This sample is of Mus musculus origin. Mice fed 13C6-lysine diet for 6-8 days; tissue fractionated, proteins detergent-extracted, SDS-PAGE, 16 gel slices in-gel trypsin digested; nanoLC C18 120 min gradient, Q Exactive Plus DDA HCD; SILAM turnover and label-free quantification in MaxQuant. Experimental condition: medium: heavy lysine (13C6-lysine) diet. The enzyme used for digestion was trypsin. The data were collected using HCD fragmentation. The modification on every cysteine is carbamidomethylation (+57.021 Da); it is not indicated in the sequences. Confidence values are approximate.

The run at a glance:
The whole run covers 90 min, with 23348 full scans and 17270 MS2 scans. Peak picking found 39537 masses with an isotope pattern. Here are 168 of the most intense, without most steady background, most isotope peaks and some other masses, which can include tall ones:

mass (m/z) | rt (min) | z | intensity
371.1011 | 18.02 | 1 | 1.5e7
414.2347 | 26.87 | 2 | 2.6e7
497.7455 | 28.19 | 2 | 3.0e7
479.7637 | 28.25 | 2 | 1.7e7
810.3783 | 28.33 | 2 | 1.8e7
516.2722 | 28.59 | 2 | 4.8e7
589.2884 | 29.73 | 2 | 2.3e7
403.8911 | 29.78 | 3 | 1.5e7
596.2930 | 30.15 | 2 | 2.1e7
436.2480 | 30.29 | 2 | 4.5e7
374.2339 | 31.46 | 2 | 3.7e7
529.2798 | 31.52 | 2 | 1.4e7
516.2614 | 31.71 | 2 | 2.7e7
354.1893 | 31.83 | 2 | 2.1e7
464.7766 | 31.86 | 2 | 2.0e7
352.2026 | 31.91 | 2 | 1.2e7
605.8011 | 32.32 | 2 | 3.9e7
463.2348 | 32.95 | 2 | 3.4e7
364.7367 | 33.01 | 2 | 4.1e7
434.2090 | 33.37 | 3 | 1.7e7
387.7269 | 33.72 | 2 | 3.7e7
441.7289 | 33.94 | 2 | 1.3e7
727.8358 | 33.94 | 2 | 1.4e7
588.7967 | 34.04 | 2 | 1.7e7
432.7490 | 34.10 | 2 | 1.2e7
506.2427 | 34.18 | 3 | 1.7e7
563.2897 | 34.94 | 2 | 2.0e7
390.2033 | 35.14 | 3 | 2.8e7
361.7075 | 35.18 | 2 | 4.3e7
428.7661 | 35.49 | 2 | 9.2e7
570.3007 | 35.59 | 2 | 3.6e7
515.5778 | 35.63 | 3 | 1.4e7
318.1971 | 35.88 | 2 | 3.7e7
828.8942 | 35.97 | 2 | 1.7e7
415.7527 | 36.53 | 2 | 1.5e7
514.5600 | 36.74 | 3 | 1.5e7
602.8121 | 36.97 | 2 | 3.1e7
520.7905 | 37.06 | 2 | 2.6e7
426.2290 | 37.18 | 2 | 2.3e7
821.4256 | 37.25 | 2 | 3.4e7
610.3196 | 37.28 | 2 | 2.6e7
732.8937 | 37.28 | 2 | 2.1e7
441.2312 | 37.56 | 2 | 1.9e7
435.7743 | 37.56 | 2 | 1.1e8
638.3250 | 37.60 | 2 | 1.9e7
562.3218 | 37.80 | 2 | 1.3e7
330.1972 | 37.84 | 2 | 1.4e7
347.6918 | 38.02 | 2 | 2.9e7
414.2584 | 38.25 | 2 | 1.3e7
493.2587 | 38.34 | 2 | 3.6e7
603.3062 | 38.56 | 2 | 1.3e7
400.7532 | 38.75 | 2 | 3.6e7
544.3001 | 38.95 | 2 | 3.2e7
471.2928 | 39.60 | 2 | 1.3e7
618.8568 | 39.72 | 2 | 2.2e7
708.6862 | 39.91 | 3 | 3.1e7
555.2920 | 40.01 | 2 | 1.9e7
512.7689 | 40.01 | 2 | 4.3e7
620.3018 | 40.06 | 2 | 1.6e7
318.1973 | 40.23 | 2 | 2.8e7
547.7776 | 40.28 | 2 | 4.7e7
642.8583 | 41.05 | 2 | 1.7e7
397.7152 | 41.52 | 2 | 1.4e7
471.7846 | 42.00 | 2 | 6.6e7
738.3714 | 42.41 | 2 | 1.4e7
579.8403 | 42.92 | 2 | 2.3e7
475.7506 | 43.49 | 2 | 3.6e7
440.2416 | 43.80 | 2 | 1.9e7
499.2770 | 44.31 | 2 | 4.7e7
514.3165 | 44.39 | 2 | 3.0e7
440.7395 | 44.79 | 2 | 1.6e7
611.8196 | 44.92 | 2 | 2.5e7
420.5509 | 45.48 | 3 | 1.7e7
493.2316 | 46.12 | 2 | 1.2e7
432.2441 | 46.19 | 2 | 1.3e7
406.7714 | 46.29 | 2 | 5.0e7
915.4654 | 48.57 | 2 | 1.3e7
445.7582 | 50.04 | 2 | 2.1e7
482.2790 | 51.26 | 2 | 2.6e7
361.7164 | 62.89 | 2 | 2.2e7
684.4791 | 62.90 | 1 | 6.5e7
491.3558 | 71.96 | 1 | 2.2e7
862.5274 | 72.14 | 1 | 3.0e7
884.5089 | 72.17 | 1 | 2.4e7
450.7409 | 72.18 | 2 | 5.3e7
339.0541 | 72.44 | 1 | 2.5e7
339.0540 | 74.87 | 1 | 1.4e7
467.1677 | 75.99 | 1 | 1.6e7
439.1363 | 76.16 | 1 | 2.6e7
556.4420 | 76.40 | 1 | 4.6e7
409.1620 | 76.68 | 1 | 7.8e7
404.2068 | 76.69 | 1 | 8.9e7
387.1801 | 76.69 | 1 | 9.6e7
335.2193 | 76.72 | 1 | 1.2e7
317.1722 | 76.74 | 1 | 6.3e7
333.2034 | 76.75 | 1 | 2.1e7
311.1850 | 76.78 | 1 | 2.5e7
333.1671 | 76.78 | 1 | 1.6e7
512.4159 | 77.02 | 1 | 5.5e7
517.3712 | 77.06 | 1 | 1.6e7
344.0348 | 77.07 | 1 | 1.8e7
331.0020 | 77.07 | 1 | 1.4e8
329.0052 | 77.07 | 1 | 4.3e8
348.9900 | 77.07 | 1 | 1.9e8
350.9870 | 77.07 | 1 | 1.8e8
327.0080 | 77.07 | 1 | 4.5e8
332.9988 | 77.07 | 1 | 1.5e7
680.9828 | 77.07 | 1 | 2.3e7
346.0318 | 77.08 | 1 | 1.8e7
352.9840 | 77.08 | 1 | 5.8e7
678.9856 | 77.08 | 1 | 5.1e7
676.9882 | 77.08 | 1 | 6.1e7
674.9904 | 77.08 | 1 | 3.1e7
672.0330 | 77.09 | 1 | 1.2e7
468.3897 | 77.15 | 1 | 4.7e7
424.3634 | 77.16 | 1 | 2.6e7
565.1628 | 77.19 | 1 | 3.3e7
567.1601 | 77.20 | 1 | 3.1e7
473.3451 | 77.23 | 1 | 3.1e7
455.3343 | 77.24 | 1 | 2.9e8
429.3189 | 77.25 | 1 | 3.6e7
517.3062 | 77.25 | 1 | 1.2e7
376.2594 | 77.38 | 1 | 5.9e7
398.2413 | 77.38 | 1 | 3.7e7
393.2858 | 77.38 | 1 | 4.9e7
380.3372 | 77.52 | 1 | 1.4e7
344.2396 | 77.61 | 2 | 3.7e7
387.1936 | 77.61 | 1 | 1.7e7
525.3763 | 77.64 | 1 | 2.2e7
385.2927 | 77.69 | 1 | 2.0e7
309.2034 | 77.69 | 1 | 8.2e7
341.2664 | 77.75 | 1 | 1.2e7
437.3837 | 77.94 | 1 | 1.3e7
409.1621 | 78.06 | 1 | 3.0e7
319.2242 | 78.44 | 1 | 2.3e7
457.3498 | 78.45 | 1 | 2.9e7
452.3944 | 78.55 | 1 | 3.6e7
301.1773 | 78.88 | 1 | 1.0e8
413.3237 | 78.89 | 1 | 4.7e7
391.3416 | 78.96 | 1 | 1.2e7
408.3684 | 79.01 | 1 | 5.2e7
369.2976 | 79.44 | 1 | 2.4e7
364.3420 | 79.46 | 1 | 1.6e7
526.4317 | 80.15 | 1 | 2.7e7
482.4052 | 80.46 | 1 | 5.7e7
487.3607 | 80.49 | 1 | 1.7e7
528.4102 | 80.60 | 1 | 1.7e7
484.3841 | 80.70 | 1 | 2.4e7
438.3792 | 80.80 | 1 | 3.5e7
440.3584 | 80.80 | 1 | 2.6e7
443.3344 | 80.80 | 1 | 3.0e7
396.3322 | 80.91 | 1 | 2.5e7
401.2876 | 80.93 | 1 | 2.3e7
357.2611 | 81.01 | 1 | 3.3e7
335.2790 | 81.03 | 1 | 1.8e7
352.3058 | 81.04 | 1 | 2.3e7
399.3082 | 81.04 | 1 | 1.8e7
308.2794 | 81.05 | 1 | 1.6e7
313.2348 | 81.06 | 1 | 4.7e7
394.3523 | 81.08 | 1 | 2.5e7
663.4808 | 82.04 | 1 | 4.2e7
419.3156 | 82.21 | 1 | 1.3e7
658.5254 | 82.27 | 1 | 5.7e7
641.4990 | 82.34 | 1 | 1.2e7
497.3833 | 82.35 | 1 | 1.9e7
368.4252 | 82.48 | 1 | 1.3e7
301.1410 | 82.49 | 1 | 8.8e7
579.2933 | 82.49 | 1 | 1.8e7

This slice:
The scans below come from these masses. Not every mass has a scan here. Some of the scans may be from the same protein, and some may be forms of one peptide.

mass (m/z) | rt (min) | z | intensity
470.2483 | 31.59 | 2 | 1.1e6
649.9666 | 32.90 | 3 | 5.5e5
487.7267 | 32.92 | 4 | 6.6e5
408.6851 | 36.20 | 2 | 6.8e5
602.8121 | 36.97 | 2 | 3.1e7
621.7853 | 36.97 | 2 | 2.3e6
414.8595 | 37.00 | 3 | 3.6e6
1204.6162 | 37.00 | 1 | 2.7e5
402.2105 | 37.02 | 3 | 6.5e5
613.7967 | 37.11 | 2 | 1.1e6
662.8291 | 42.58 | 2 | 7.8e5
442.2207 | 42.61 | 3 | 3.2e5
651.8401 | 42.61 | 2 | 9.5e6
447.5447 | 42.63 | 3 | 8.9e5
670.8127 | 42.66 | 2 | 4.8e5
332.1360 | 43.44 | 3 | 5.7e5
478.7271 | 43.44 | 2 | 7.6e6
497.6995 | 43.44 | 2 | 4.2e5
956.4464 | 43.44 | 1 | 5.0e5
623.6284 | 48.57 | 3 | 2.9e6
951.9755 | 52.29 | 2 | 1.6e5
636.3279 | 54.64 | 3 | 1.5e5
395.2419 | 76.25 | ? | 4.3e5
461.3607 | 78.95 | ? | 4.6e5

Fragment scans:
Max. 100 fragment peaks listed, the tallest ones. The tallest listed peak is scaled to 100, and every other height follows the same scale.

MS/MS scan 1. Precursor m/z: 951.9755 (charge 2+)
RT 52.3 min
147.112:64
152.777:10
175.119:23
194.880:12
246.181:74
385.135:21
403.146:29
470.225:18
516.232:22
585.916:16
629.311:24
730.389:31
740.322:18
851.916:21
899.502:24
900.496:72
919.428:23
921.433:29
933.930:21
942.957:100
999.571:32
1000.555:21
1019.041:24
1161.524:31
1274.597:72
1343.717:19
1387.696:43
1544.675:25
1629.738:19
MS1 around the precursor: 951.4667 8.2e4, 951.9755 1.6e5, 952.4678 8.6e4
Call: EASDIILTDDNFTSIVK with a sodium ion in place of a proton (+21.982 Da) (unlocalised)
Confidence: fairly confident
From: Plasma membrane calcium-transporting ATPase 1 (Atp2b1, G5E829) (or a close relative)
Marked peaks:
942.957 precursor-H2O++
246.181 y2
147.112 y1
1387.696 y12
1161.524 y10
403.146 b4
1544.675 b14
629.311 b6
516.232 b5
851.916 y15++
385.135 b4-H2O

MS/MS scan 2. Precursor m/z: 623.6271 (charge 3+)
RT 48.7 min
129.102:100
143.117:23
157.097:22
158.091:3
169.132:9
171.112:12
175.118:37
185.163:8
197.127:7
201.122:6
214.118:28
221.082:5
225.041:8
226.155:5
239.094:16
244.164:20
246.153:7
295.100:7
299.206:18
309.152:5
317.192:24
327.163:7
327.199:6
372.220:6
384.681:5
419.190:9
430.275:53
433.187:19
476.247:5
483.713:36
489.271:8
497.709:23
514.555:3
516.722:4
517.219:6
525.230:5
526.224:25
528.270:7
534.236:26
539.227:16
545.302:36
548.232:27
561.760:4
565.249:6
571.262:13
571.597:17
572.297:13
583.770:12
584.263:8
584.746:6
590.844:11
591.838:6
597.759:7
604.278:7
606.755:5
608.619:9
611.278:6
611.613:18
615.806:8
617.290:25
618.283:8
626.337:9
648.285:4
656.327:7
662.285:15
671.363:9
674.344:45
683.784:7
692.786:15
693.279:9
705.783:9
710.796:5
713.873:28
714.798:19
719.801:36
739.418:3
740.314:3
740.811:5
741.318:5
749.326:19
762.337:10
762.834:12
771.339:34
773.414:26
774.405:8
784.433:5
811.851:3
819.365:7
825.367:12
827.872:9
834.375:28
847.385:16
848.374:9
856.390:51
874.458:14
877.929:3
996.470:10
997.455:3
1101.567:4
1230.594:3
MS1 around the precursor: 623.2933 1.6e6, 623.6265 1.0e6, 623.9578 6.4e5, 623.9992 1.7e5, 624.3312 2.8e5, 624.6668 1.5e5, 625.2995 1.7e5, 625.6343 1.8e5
Call: no confident match

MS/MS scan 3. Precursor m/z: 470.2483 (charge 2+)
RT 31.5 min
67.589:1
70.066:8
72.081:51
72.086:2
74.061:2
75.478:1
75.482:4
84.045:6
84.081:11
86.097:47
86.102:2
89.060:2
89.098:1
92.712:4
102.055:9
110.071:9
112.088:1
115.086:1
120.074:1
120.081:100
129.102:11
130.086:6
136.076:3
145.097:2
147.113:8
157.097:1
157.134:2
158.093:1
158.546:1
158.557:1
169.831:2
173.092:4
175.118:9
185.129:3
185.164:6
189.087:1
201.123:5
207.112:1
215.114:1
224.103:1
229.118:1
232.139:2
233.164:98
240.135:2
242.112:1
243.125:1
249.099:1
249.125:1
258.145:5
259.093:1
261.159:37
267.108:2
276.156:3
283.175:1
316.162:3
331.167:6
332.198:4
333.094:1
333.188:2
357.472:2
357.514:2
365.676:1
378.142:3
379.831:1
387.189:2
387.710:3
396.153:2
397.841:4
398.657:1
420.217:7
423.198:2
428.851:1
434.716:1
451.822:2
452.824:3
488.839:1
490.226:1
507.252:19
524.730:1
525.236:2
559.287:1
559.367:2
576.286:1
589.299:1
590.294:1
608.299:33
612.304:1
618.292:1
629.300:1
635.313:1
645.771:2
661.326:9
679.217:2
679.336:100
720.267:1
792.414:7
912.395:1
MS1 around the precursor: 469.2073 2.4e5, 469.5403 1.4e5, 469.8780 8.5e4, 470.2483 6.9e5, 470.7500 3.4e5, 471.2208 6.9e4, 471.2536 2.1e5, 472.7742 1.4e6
Call: FLATSSTGR
Confidence: confident
From: Voltage-dependent calcium channel beta subunit-associated regulatory protein (Cbarp, Q66L44)
Marked peaks:
120.081 imm(F)
679.336 y7
233.164 a2
86.097 imm(L/I)
261.159 b2
608.299 y6
507.252 y5
175.118 y1
661.326 y7-H2O
420.217 y4
792.414 y8
331.167 y7-H2O++
173.092 internal AT
332.198 b3
185.129 internal LA
316.162 y3-NH3
387.710 y8-H2O++
145.097 internal AT-CO
232.139 y2
157.134 internal LA-CO
333.188 y3
74.061 imm(T)
590.294 y6-H2O
215.114 y2-NH3
189.087 internal TS
158.093 y1-NH3
490.226 y5-NH3
112.088 imm(R-NH3)
589.299 b6-H2O

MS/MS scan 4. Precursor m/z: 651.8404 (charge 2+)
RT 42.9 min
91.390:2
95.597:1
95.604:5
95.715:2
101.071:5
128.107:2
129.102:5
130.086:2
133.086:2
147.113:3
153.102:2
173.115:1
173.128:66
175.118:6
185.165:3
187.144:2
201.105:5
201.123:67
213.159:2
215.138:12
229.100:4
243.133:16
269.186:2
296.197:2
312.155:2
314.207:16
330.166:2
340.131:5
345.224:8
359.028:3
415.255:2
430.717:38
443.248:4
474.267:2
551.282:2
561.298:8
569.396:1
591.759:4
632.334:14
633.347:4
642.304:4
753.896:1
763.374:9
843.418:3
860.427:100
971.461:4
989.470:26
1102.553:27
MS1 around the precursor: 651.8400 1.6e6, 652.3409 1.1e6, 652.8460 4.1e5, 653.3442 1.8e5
Call: TVIEPMASEGLR
Confidence: confident
From: Plasma membrane calcium-transporting ATPase 1 (Atp2b1, G5E829)
Marked peaks:
860.427 y8
201.123 b2
173.128 a2
430.717 y8++
1102.553 y10
989.470 y9
314.207 b3
243.133 internal IE
632.334 y6
215.138 internal IE-CO
763.374 y7
561.298 y5
345.224 y3
175.118 y1
201.105 internal PM-CO
229.100 internal PM
971.461 y9-H2O
443.248 b4
185.165 internal VI-CO
474.267 y4
415.255 a4
296.197 b3-H2O
213.159 internal VI

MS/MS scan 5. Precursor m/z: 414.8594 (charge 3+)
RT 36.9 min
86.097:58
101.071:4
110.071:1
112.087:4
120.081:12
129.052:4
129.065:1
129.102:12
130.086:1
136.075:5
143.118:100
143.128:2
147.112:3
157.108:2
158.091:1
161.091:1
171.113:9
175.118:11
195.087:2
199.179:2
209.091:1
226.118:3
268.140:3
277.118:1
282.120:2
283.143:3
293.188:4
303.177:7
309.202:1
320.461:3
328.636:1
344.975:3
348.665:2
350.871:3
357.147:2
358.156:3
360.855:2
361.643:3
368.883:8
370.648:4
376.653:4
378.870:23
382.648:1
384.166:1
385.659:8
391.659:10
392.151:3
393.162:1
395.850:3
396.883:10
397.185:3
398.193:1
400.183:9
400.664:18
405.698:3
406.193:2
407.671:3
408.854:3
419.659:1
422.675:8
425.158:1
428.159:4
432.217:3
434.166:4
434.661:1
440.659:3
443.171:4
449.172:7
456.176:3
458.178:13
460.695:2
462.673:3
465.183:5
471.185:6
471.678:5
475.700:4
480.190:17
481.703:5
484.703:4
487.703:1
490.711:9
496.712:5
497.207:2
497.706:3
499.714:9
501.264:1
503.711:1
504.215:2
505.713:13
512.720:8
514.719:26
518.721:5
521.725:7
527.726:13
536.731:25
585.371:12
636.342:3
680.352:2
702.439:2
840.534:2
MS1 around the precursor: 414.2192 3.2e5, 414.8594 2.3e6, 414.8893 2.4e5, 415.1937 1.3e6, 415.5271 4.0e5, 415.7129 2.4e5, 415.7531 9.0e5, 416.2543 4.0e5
Call: GIIDSTVSEQR and a calcium ion in place of two protons (+37.947 Da), position not fixed by the fragments
Confidence: fairly confident
From: Plasma membrane calcium-transporting ATPase 1 (Atp2b1, G5E829)
Marked peaks:
143.118 a2
86.097 imm(L/I)
536.731 y9++
480.190 y8++
527.726 y9-H2O++
175.118 y1
171.113 b2
422.675 y7++
303.177 y2
471.185 y8-H2O++
471.678 y8-NH3++
112.087 imm(R-NH3)
101.071 imm(Q)
370.648 y6-NH3++
395.850 y10+++
408.854 precursor-H2O+++
320.461 y8+++
358.156 y9+++
157.108 y1-H2O
158.091 y1-NH3
328.636 y5++

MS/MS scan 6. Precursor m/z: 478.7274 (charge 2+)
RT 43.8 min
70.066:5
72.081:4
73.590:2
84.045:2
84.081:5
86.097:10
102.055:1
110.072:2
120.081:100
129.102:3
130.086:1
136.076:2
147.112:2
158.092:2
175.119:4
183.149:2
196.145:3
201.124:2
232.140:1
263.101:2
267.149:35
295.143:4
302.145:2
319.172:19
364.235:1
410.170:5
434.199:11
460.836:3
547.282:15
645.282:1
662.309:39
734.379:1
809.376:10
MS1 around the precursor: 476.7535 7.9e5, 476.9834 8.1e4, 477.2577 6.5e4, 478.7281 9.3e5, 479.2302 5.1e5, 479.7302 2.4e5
Call: FFDIDSGR
Confidence: confident
From: Plasma membrane calcium-transporting ATPase 1 (Atp2b1, G5E829)
Marked peaks:
120.081 imm(F)
662.309 y6
267.149 a2
319.172 y3
547.282 y5
434.199 y4
809.376 y7
86.097 imm(L/I)
410.170 b3
175.119 y1
295.143 b2
263.101 internal FD
158.092 y1-NH3
302.145 y3-NH3
232.140 y2
645.282 y6-NH3

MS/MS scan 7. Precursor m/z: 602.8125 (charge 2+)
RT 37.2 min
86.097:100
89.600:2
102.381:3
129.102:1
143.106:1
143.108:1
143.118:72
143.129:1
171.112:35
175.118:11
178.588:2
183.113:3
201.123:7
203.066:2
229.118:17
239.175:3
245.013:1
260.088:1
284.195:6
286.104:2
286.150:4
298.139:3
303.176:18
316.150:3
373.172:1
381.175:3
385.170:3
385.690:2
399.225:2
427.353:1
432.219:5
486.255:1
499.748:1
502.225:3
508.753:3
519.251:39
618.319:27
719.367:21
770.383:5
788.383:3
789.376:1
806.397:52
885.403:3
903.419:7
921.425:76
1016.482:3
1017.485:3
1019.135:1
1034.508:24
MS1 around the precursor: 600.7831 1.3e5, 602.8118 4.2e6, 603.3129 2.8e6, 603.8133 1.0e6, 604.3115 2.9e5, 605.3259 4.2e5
Relative to scan 5, this peptide measures about 37.95 Da lighter. Shared peaks include scan 5's b2, y1 and y2.
Call: GIIDSTVSEQR
Confidence: confident
From: Plasma membrane calcium-transporting ATPase 1 (Atp2b1, G5E829)
Marked peaks:
86.097 imm(L/I)
921.425 y8
143.118 a2
806.397 y7
519.251 y4
171.112 b2
618.319 y5
1034.508 y9
719.367 y6
303.176 y2
229.118 internal ID
175.118 y1
201.123 internal TV
903.419 y8-H2O
284.195 b3
432.219 y3
286.150 y2-NH3
183.113 internal TV-H2O
316.150 internal IDS
508.753 y9-H2O++
788.383 y7-H2O
1017.485 y9-NH3
298.139 internal IDS-H2O
502.225 y4-NH3
399.225 b4
203.066 internal DS
486.255 b5
789.376 y7-NH3

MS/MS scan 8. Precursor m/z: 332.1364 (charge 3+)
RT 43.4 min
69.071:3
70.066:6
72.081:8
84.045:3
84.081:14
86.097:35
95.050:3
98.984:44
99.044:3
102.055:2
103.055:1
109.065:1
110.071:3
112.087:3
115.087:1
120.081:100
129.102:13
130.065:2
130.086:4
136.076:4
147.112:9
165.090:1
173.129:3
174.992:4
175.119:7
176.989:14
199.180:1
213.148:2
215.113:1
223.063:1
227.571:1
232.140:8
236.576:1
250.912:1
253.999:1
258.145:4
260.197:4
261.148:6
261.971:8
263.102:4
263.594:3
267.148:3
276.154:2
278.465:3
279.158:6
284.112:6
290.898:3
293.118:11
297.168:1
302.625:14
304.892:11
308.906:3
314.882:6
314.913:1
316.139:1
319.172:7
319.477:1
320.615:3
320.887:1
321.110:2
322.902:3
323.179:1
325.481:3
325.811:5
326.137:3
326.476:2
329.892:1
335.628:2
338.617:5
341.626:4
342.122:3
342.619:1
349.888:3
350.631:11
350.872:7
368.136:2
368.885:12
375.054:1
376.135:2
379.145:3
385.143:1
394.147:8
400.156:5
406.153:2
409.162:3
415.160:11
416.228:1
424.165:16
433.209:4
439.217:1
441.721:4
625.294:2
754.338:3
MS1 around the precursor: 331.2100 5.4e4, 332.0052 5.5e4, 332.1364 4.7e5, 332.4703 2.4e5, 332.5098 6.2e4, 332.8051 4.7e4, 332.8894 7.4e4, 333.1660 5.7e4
Against scan 6, this peptide measures about 37.95 Da heavier. The peaks in common include that scan's y1, y2 and y3.
Call: FFDIDSGR with a calcium ion in place of two protons (+37.947 Da); the site is not settled
Confidence: fairly confident
From: Plasma membrane calcium-transporting ATPase 1 (Atp2b1, G5E829)
Marked peaks:
120.081 imm(F)
86.097 imm(L/I)
424.165 y7++
350.631 y6++
293.118 y5++
415.160 y7-H2O++
232.140 y2
175.119 y1
319.172 y3
284.112 y5-H2O++
341.626 y6-H2O++
263.102 internal FD
342.122 y6-NH3++
112.087 imm(R-NH3)
267.148 a2
215.113 y2-NH3
236.576 y4++
227.571 y4-H2O++

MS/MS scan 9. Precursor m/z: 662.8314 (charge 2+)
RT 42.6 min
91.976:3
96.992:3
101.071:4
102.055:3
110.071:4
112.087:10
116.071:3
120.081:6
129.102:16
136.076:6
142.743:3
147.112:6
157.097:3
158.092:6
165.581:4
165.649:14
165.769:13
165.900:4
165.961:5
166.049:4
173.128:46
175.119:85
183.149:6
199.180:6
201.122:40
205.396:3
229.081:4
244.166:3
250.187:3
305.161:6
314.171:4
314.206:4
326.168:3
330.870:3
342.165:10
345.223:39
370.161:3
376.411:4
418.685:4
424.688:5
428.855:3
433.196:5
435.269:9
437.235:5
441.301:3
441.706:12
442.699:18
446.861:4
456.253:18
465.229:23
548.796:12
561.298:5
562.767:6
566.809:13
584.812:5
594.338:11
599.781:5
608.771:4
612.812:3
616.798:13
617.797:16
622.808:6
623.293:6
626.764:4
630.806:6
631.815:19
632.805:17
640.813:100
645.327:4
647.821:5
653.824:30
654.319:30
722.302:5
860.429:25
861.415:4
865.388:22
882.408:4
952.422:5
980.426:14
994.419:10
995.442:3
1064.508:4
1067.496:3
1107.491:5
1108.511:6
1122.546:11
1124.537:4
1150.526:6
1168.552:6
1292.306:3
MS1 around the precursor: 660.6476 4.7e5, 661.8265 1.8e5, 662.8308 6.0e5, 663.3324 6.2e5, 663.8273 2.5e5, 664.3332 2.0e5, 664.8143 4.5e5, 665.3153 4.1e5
Against scan 4, the neutral mass is about 21.98 Da heavier. Recurring here: scan 4's b2, b3, y1, y3, y5 and y8. Moved by the same mass: that scan's b4 to 465.229, y10 to 1124.537.
Call: TVIEPMASEGLR and a sodium ion in place of a proton (+21.982 Da), position not fixed by the fragments
Confidence: fairly confident
From: Plasma membrane calcium-transporting ATPase 1 (Atp2b1, G5E829)
Marked peaks:
175.119 y1
173.128 a2
201.122 b2
345.223 y3
654.319 precursor-NH3++
653.824 precursor-H2O++
860.429 y8
465.229 b4
456.253 y4-H2O
980.426 b9
1122.546 a11
112.087 imm(R-NH3)
994.419 y9-NH3
562.767 y10++
158.092 y1-NH3
1150.526 b11
561.298 y5
1107.491 y10-NH3
437.235 a4
314.206 b3
1124.537 y10
102.055 imm(E)

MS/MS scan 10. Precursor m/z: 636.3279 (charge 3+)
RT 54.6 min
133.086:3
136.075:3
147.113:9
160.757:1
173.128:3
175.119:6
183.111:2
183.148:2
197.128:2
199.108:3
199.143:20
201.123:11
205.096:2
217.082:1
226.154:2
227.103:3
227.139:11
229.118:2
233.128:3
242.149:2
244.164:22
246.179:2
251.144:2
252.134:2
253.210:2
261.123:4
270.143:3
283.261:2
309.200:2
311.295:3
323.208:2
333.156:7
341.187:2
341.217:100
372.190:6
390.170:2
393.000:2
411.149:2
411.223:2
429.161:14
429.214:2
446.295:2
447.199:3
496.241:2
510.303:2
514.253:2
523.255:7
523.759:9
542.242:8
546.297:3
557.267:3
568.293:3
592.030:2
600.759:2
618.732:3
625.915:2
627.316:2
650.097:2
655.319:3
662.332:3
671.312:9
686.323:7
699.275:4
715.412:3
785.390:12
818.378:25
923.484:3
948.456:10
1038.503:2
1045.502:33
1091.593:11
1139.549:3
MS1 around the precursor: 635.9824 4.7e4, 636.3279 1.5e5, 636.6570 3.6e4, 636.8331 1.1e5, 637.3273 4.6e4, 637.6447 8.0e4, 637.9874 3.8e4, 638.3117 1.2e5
Call: (+26.02)-EASDIILTDDNFTSIVK
Confidence: tentative
From: Plasma membrane calcium-transporting ATPase 1 (Atp2b1, G5E829) (or a close relative), if the peptide is right
Marked peaks:
429.161 b4
147.113 y1
542.242 b5
1139.549 y10
227.103 b2
655.319 b6
923.484 y8
199.108 a2
446.295 y4
1038.503 y9
411.149 b4-H2O
246.179 y2

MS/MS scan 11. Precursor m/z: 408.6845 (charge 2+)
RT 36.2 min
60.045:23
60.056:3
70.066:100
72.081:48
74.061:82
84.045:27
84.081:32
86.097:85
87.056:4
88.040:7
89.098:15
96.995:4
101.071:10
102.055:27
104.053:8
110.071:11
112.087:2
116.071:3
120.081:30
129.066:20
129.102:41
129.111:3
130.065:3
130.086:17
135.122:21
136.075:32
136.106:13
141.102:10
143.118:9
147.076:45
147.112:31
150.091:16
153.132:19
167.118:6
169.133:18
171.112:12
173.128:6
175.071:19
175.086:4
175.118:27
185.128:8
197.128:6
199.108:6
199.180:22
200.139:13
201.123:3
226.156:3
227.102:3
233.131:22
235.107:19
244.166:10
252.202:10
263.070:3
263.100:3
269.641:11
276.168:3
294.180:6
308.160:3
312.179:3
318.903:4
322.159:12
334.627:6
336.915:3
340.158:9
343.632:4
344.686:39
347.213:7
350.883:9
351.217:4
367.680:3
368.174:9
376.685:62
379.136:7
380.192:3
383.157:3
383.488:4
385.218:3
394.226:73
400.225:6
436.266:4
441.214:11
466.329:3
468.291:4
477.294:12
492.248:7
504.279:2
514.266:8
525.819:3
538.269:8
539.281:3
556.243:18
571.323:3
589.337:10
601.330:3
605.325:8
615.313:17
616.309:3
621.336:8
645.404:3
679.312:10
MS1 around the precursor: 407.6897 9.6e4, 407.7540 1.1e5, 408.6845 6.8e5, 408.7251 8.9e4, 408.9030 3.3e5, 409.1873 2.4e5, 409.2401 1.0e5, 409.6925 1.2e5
Call: unknown

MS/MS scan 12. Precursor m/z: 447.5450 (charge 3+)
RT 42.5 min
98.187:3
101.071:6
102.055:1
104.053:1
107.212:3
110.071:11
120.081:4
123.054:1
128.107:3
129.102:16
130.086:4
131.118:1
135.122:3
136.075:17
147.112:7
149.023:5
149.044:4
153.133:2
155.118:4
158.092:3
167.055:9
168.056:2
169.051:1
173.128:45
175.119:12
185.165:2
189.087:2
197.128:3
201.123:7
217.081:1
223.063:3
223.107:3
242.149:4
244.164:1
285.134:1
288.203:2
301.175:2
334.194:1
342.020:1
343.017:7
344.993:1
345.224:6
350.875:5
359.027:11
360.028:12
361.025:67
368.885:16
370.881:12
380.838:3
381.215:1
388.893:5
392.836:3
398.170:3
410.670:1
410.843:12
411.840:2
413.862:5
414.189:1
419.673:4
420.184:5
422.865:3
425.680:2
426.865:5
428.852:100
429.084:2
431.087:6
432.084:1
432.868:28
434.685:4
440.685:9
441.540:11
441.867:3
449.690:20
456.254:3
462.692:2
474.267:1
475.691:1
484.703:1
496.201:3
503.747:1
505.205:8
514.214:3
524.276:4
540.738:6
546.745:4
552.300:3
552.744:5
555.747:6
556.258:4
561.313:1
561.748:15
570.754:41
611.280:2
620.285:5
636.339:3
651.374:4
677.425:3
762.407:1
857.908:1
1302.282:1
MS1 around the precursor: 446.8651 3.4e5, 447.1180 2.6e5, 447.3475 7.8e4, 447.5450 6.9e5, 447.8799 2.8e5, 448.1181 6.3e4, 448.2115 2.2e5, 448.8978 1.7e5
Compared with scan 4, this peptide measures about 37.95 Da heavier. Shared peaks include scan 4's b2, y1 and y3. Shifted by that mass, divided by the ion's charge: that scan's y8++ to 449.690.
Call: TVIEPMASEGLR with a calcium ion in place of two protons (+37.947 Da) (unlocalised)
Confidence: fairly confident
From: Plasma membrane calcium-transporting ATPase 1 (Atp2b1, G5E829)
Marked peaks:
173.128 a2
570.754 y10++
449.690 y8++
561.748 y10-H2O++
175.119 y1
441.540 precursor-H2O+++
440.685 y8-H2O++
505.205 y9-H2O++
201.123 b2
345.224 y3
620.285 y11++
413.862 y11+++
158.092 y1-NH3
441.867 precursor-NH3+++
514.214 y9++
380.838 y10+++
611.280 y11-H2O++
288.203 y2
102.055 imm(E)
104.053 imm(M)

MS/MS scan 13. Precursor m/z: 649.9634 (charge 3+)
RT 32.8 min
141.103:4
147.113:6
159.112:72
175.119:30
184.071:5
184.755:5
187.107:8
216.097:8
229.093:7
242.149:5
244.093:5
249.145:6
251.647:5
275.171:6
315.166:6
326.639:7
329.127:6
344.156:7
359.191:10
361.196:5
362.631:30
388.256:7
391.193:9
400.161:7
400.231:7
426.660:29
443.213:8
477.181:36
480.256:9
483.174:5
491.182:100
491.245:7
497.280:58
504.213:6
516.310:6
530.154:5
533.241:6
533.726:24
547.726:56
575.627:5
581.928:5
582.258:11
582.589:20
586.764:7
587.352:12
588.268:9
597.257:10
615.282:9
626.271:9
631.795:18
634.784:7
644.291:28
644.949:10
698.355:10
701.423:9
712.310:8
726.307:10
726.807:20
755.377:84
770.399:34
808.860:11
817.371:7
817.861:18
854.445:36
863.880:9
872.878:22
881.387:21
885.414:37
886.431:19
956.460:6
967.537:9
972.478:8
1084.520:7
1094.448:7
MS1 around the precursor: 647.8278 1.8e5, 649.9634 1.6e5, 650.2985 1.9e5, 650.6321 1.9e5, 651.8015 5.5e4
Call: SVQQQDQELVGSNPPQR plus a calcium ion in place of two protons (+37.947 Da), site not determined
Confidence: fairly confident
From: A-type potassium channel modulatory protein DPP6 (Dpp6, Q80VM5)
Marked peaks:
755.377 y7
159.112 a2
497.280 y4
854.445 y8
175.119 y1
644.291 precursor-NH3+++
872.878 y15-NH3++
881.387 y15++
808.860 y14-NH3++
698.355 y6
967.537 y9
480.256 y4-NH3
187.107 b2
400.231 y3
1094.448 b9
817.371 y14++
249.145 y4++
315.166 b3

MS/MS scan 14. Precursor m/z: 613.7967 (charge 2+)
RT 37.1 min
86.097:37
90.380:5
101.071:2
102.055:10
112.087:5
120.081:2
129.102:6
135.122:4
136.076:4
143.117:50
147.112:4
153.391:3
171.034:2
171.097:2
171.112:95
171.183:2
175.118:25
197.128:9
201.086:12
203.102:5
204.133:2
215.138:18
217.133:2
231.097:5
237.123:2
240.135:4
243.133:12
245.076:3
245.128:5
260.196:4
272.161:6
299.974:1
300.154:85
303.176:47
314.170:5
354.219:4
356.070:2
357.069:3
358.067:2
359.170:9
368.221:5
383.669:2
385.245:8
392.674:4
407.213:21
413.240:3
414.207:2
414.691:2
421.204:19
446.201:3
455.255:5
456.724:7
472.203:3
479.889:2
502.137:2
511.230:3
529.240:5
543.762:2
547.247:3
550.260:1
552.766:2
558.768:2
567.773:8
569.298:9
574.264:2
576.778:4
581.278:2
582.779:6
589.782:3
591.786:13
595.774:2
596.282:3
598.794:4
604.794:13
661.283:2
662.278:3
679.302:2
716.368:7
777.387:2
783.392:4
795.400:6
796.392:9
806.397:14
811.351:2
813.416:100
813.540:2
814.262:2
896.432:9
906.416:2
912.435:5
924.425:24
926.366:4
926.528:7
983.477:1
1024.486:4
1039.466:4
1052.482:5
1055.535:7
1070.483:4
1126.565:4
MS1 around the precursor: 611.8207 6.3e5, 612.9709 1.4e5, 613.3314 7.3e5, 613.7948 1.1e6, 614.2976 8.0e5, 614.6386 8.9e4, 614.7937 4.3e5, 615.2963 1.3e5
Compared with scan 7, this peptide measures about 21.97 Da heavier. The peaks in common include that scan's b2, y1, y2 and y7. Shifted by that mass: that scan's b4 to 421.204.
Call: GIIDSTVSEQR + a sodium ion in place of a proton (+21.982 Da) (site open)
Confidence: fairly confident
From: Plasma membrane calcium-transporting ATPase 1 (Atp2b1, G5E829)
Marked peaks:
171.112 b2
143.117 a2
303.176 y2
86.097 imm(L/I)
175.118 y1
924.425 b9
421.204 b4
806.397 y7
604.794 precursor-H2O++
102.055 imm(E)
896.432 a9
1052.482 b10
112.087 imm(R-NH3)
1039.466 y9-NH3
576.778 y10-NH3++
1024.486 a10
472.203 y8++
414.207 y3-H2O
906.416 b9-H2O
101.071 imm(Q)

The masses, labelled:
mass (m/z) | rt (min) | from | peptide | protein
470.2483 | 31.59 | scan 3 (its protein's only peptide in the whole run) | FLATSSTGR | Cbarp (rests on one peptide)
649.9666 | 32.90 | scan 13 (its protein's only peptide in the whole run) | SVQQQDQELVGSNPPQR and a calcium ion in place of two protons (+37.947 Da), position not fixed by the fragments | Dpp6 (rests on one peptide)
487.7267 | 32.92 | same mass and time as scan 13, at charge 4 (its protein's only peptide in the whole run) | SVQQQDQELVGSNPPQR with a calcium ion in place of two protons (+37.947 Da) (unlocalised) | Dpp6 (rests on one peptide)
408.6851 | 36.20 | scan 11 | not assigned | -
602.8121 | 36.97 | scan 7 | GIIDSTVSEQR | Atp2b1
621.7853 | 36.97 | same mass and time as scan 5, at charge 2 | GIIDSTVSEQR with a calcium ion in place of two protons (+37.947 Da); the site is not settled | Atp2b1
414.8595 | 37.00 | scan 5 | GIIDSTVSEQR with a calcium ion in place of two protons (+37.947 Da); the site is not settled | Atp2b1
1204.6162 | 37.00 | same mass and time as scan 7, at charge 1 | GIIDSTVSEQR | Atp2b1
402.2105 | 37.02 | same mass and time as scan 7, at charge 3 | GIIDSTVSEQR | Atp2b1
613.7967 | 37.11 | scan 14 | GIIDSTVSEQR + a sodium ion in place of a proton (+21.982 Da) (site open) | Atp2b1
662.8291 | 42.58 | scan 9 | TVIEPMASEGLR with a sodium ion in place of a proton (+21.982 Da); the site is not settled | Atp2b1
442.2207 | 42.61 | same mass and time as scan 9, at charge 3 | TVIEPMASEGLR with a sodium ion in place of a proton (+21.982 Da); the site is not settled | Atp2b1
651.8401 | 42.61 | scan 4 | TVIEPMASEGLR | Atp2b1
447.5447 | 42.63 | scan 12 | TVIEPMASEGLR with a calcium ion in place of two protons (+37.947 Da); the site is not settled | Atp2b1
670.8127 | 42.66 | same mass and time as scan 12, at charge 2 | TVIEPMASEGLR with a calcium ion in place of two protons (+37.947 Da) (unlocalised) | Atp2b1
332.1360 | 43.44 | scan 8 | FFDIDSGR with a calcium ion in place of two protons (+37.947 Da) (unlocalised) | Atp2b1
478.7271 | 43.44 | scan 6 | FFDIDSGR | Atp2b1
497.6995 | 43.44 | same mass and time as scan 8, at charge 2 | FFDIDSGR and a calcium ion in place of two protons (+37.947 Da), position not fixed by the fragments | Atp2b1
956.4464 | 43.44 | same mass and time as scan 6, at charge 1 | FFDIDSGR | Atp2b1
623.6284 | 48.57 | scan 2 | not assigned | -
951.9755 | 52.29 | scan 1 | EASDIILTDDNFTSIVK and a sodium ion in place of a proton (+21.982 Da), position not fixed by the fragments | Atp2b1 (or a close relative)
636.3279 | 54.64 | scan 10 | (+26.02)-EASDIILTDDNFTSIVK (only a guess) | Atp2b1 (or a close relative), if the peptide is right
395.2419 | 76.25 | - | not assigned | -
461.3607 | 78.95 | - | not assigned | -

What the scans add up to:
- Scans 1, 4, 5, 6, 7, 8, 9, 12 and 14: 4 peptides of Plasma membrane calcium-transporting ATPase 1 (Atp2b1, G5E829). These scans cover residues 635-646, 779-789, 824-840 and 953-960 of its 1220 residues. 1 of the peptides could also come from a close relative. Scan 10 may belong here too.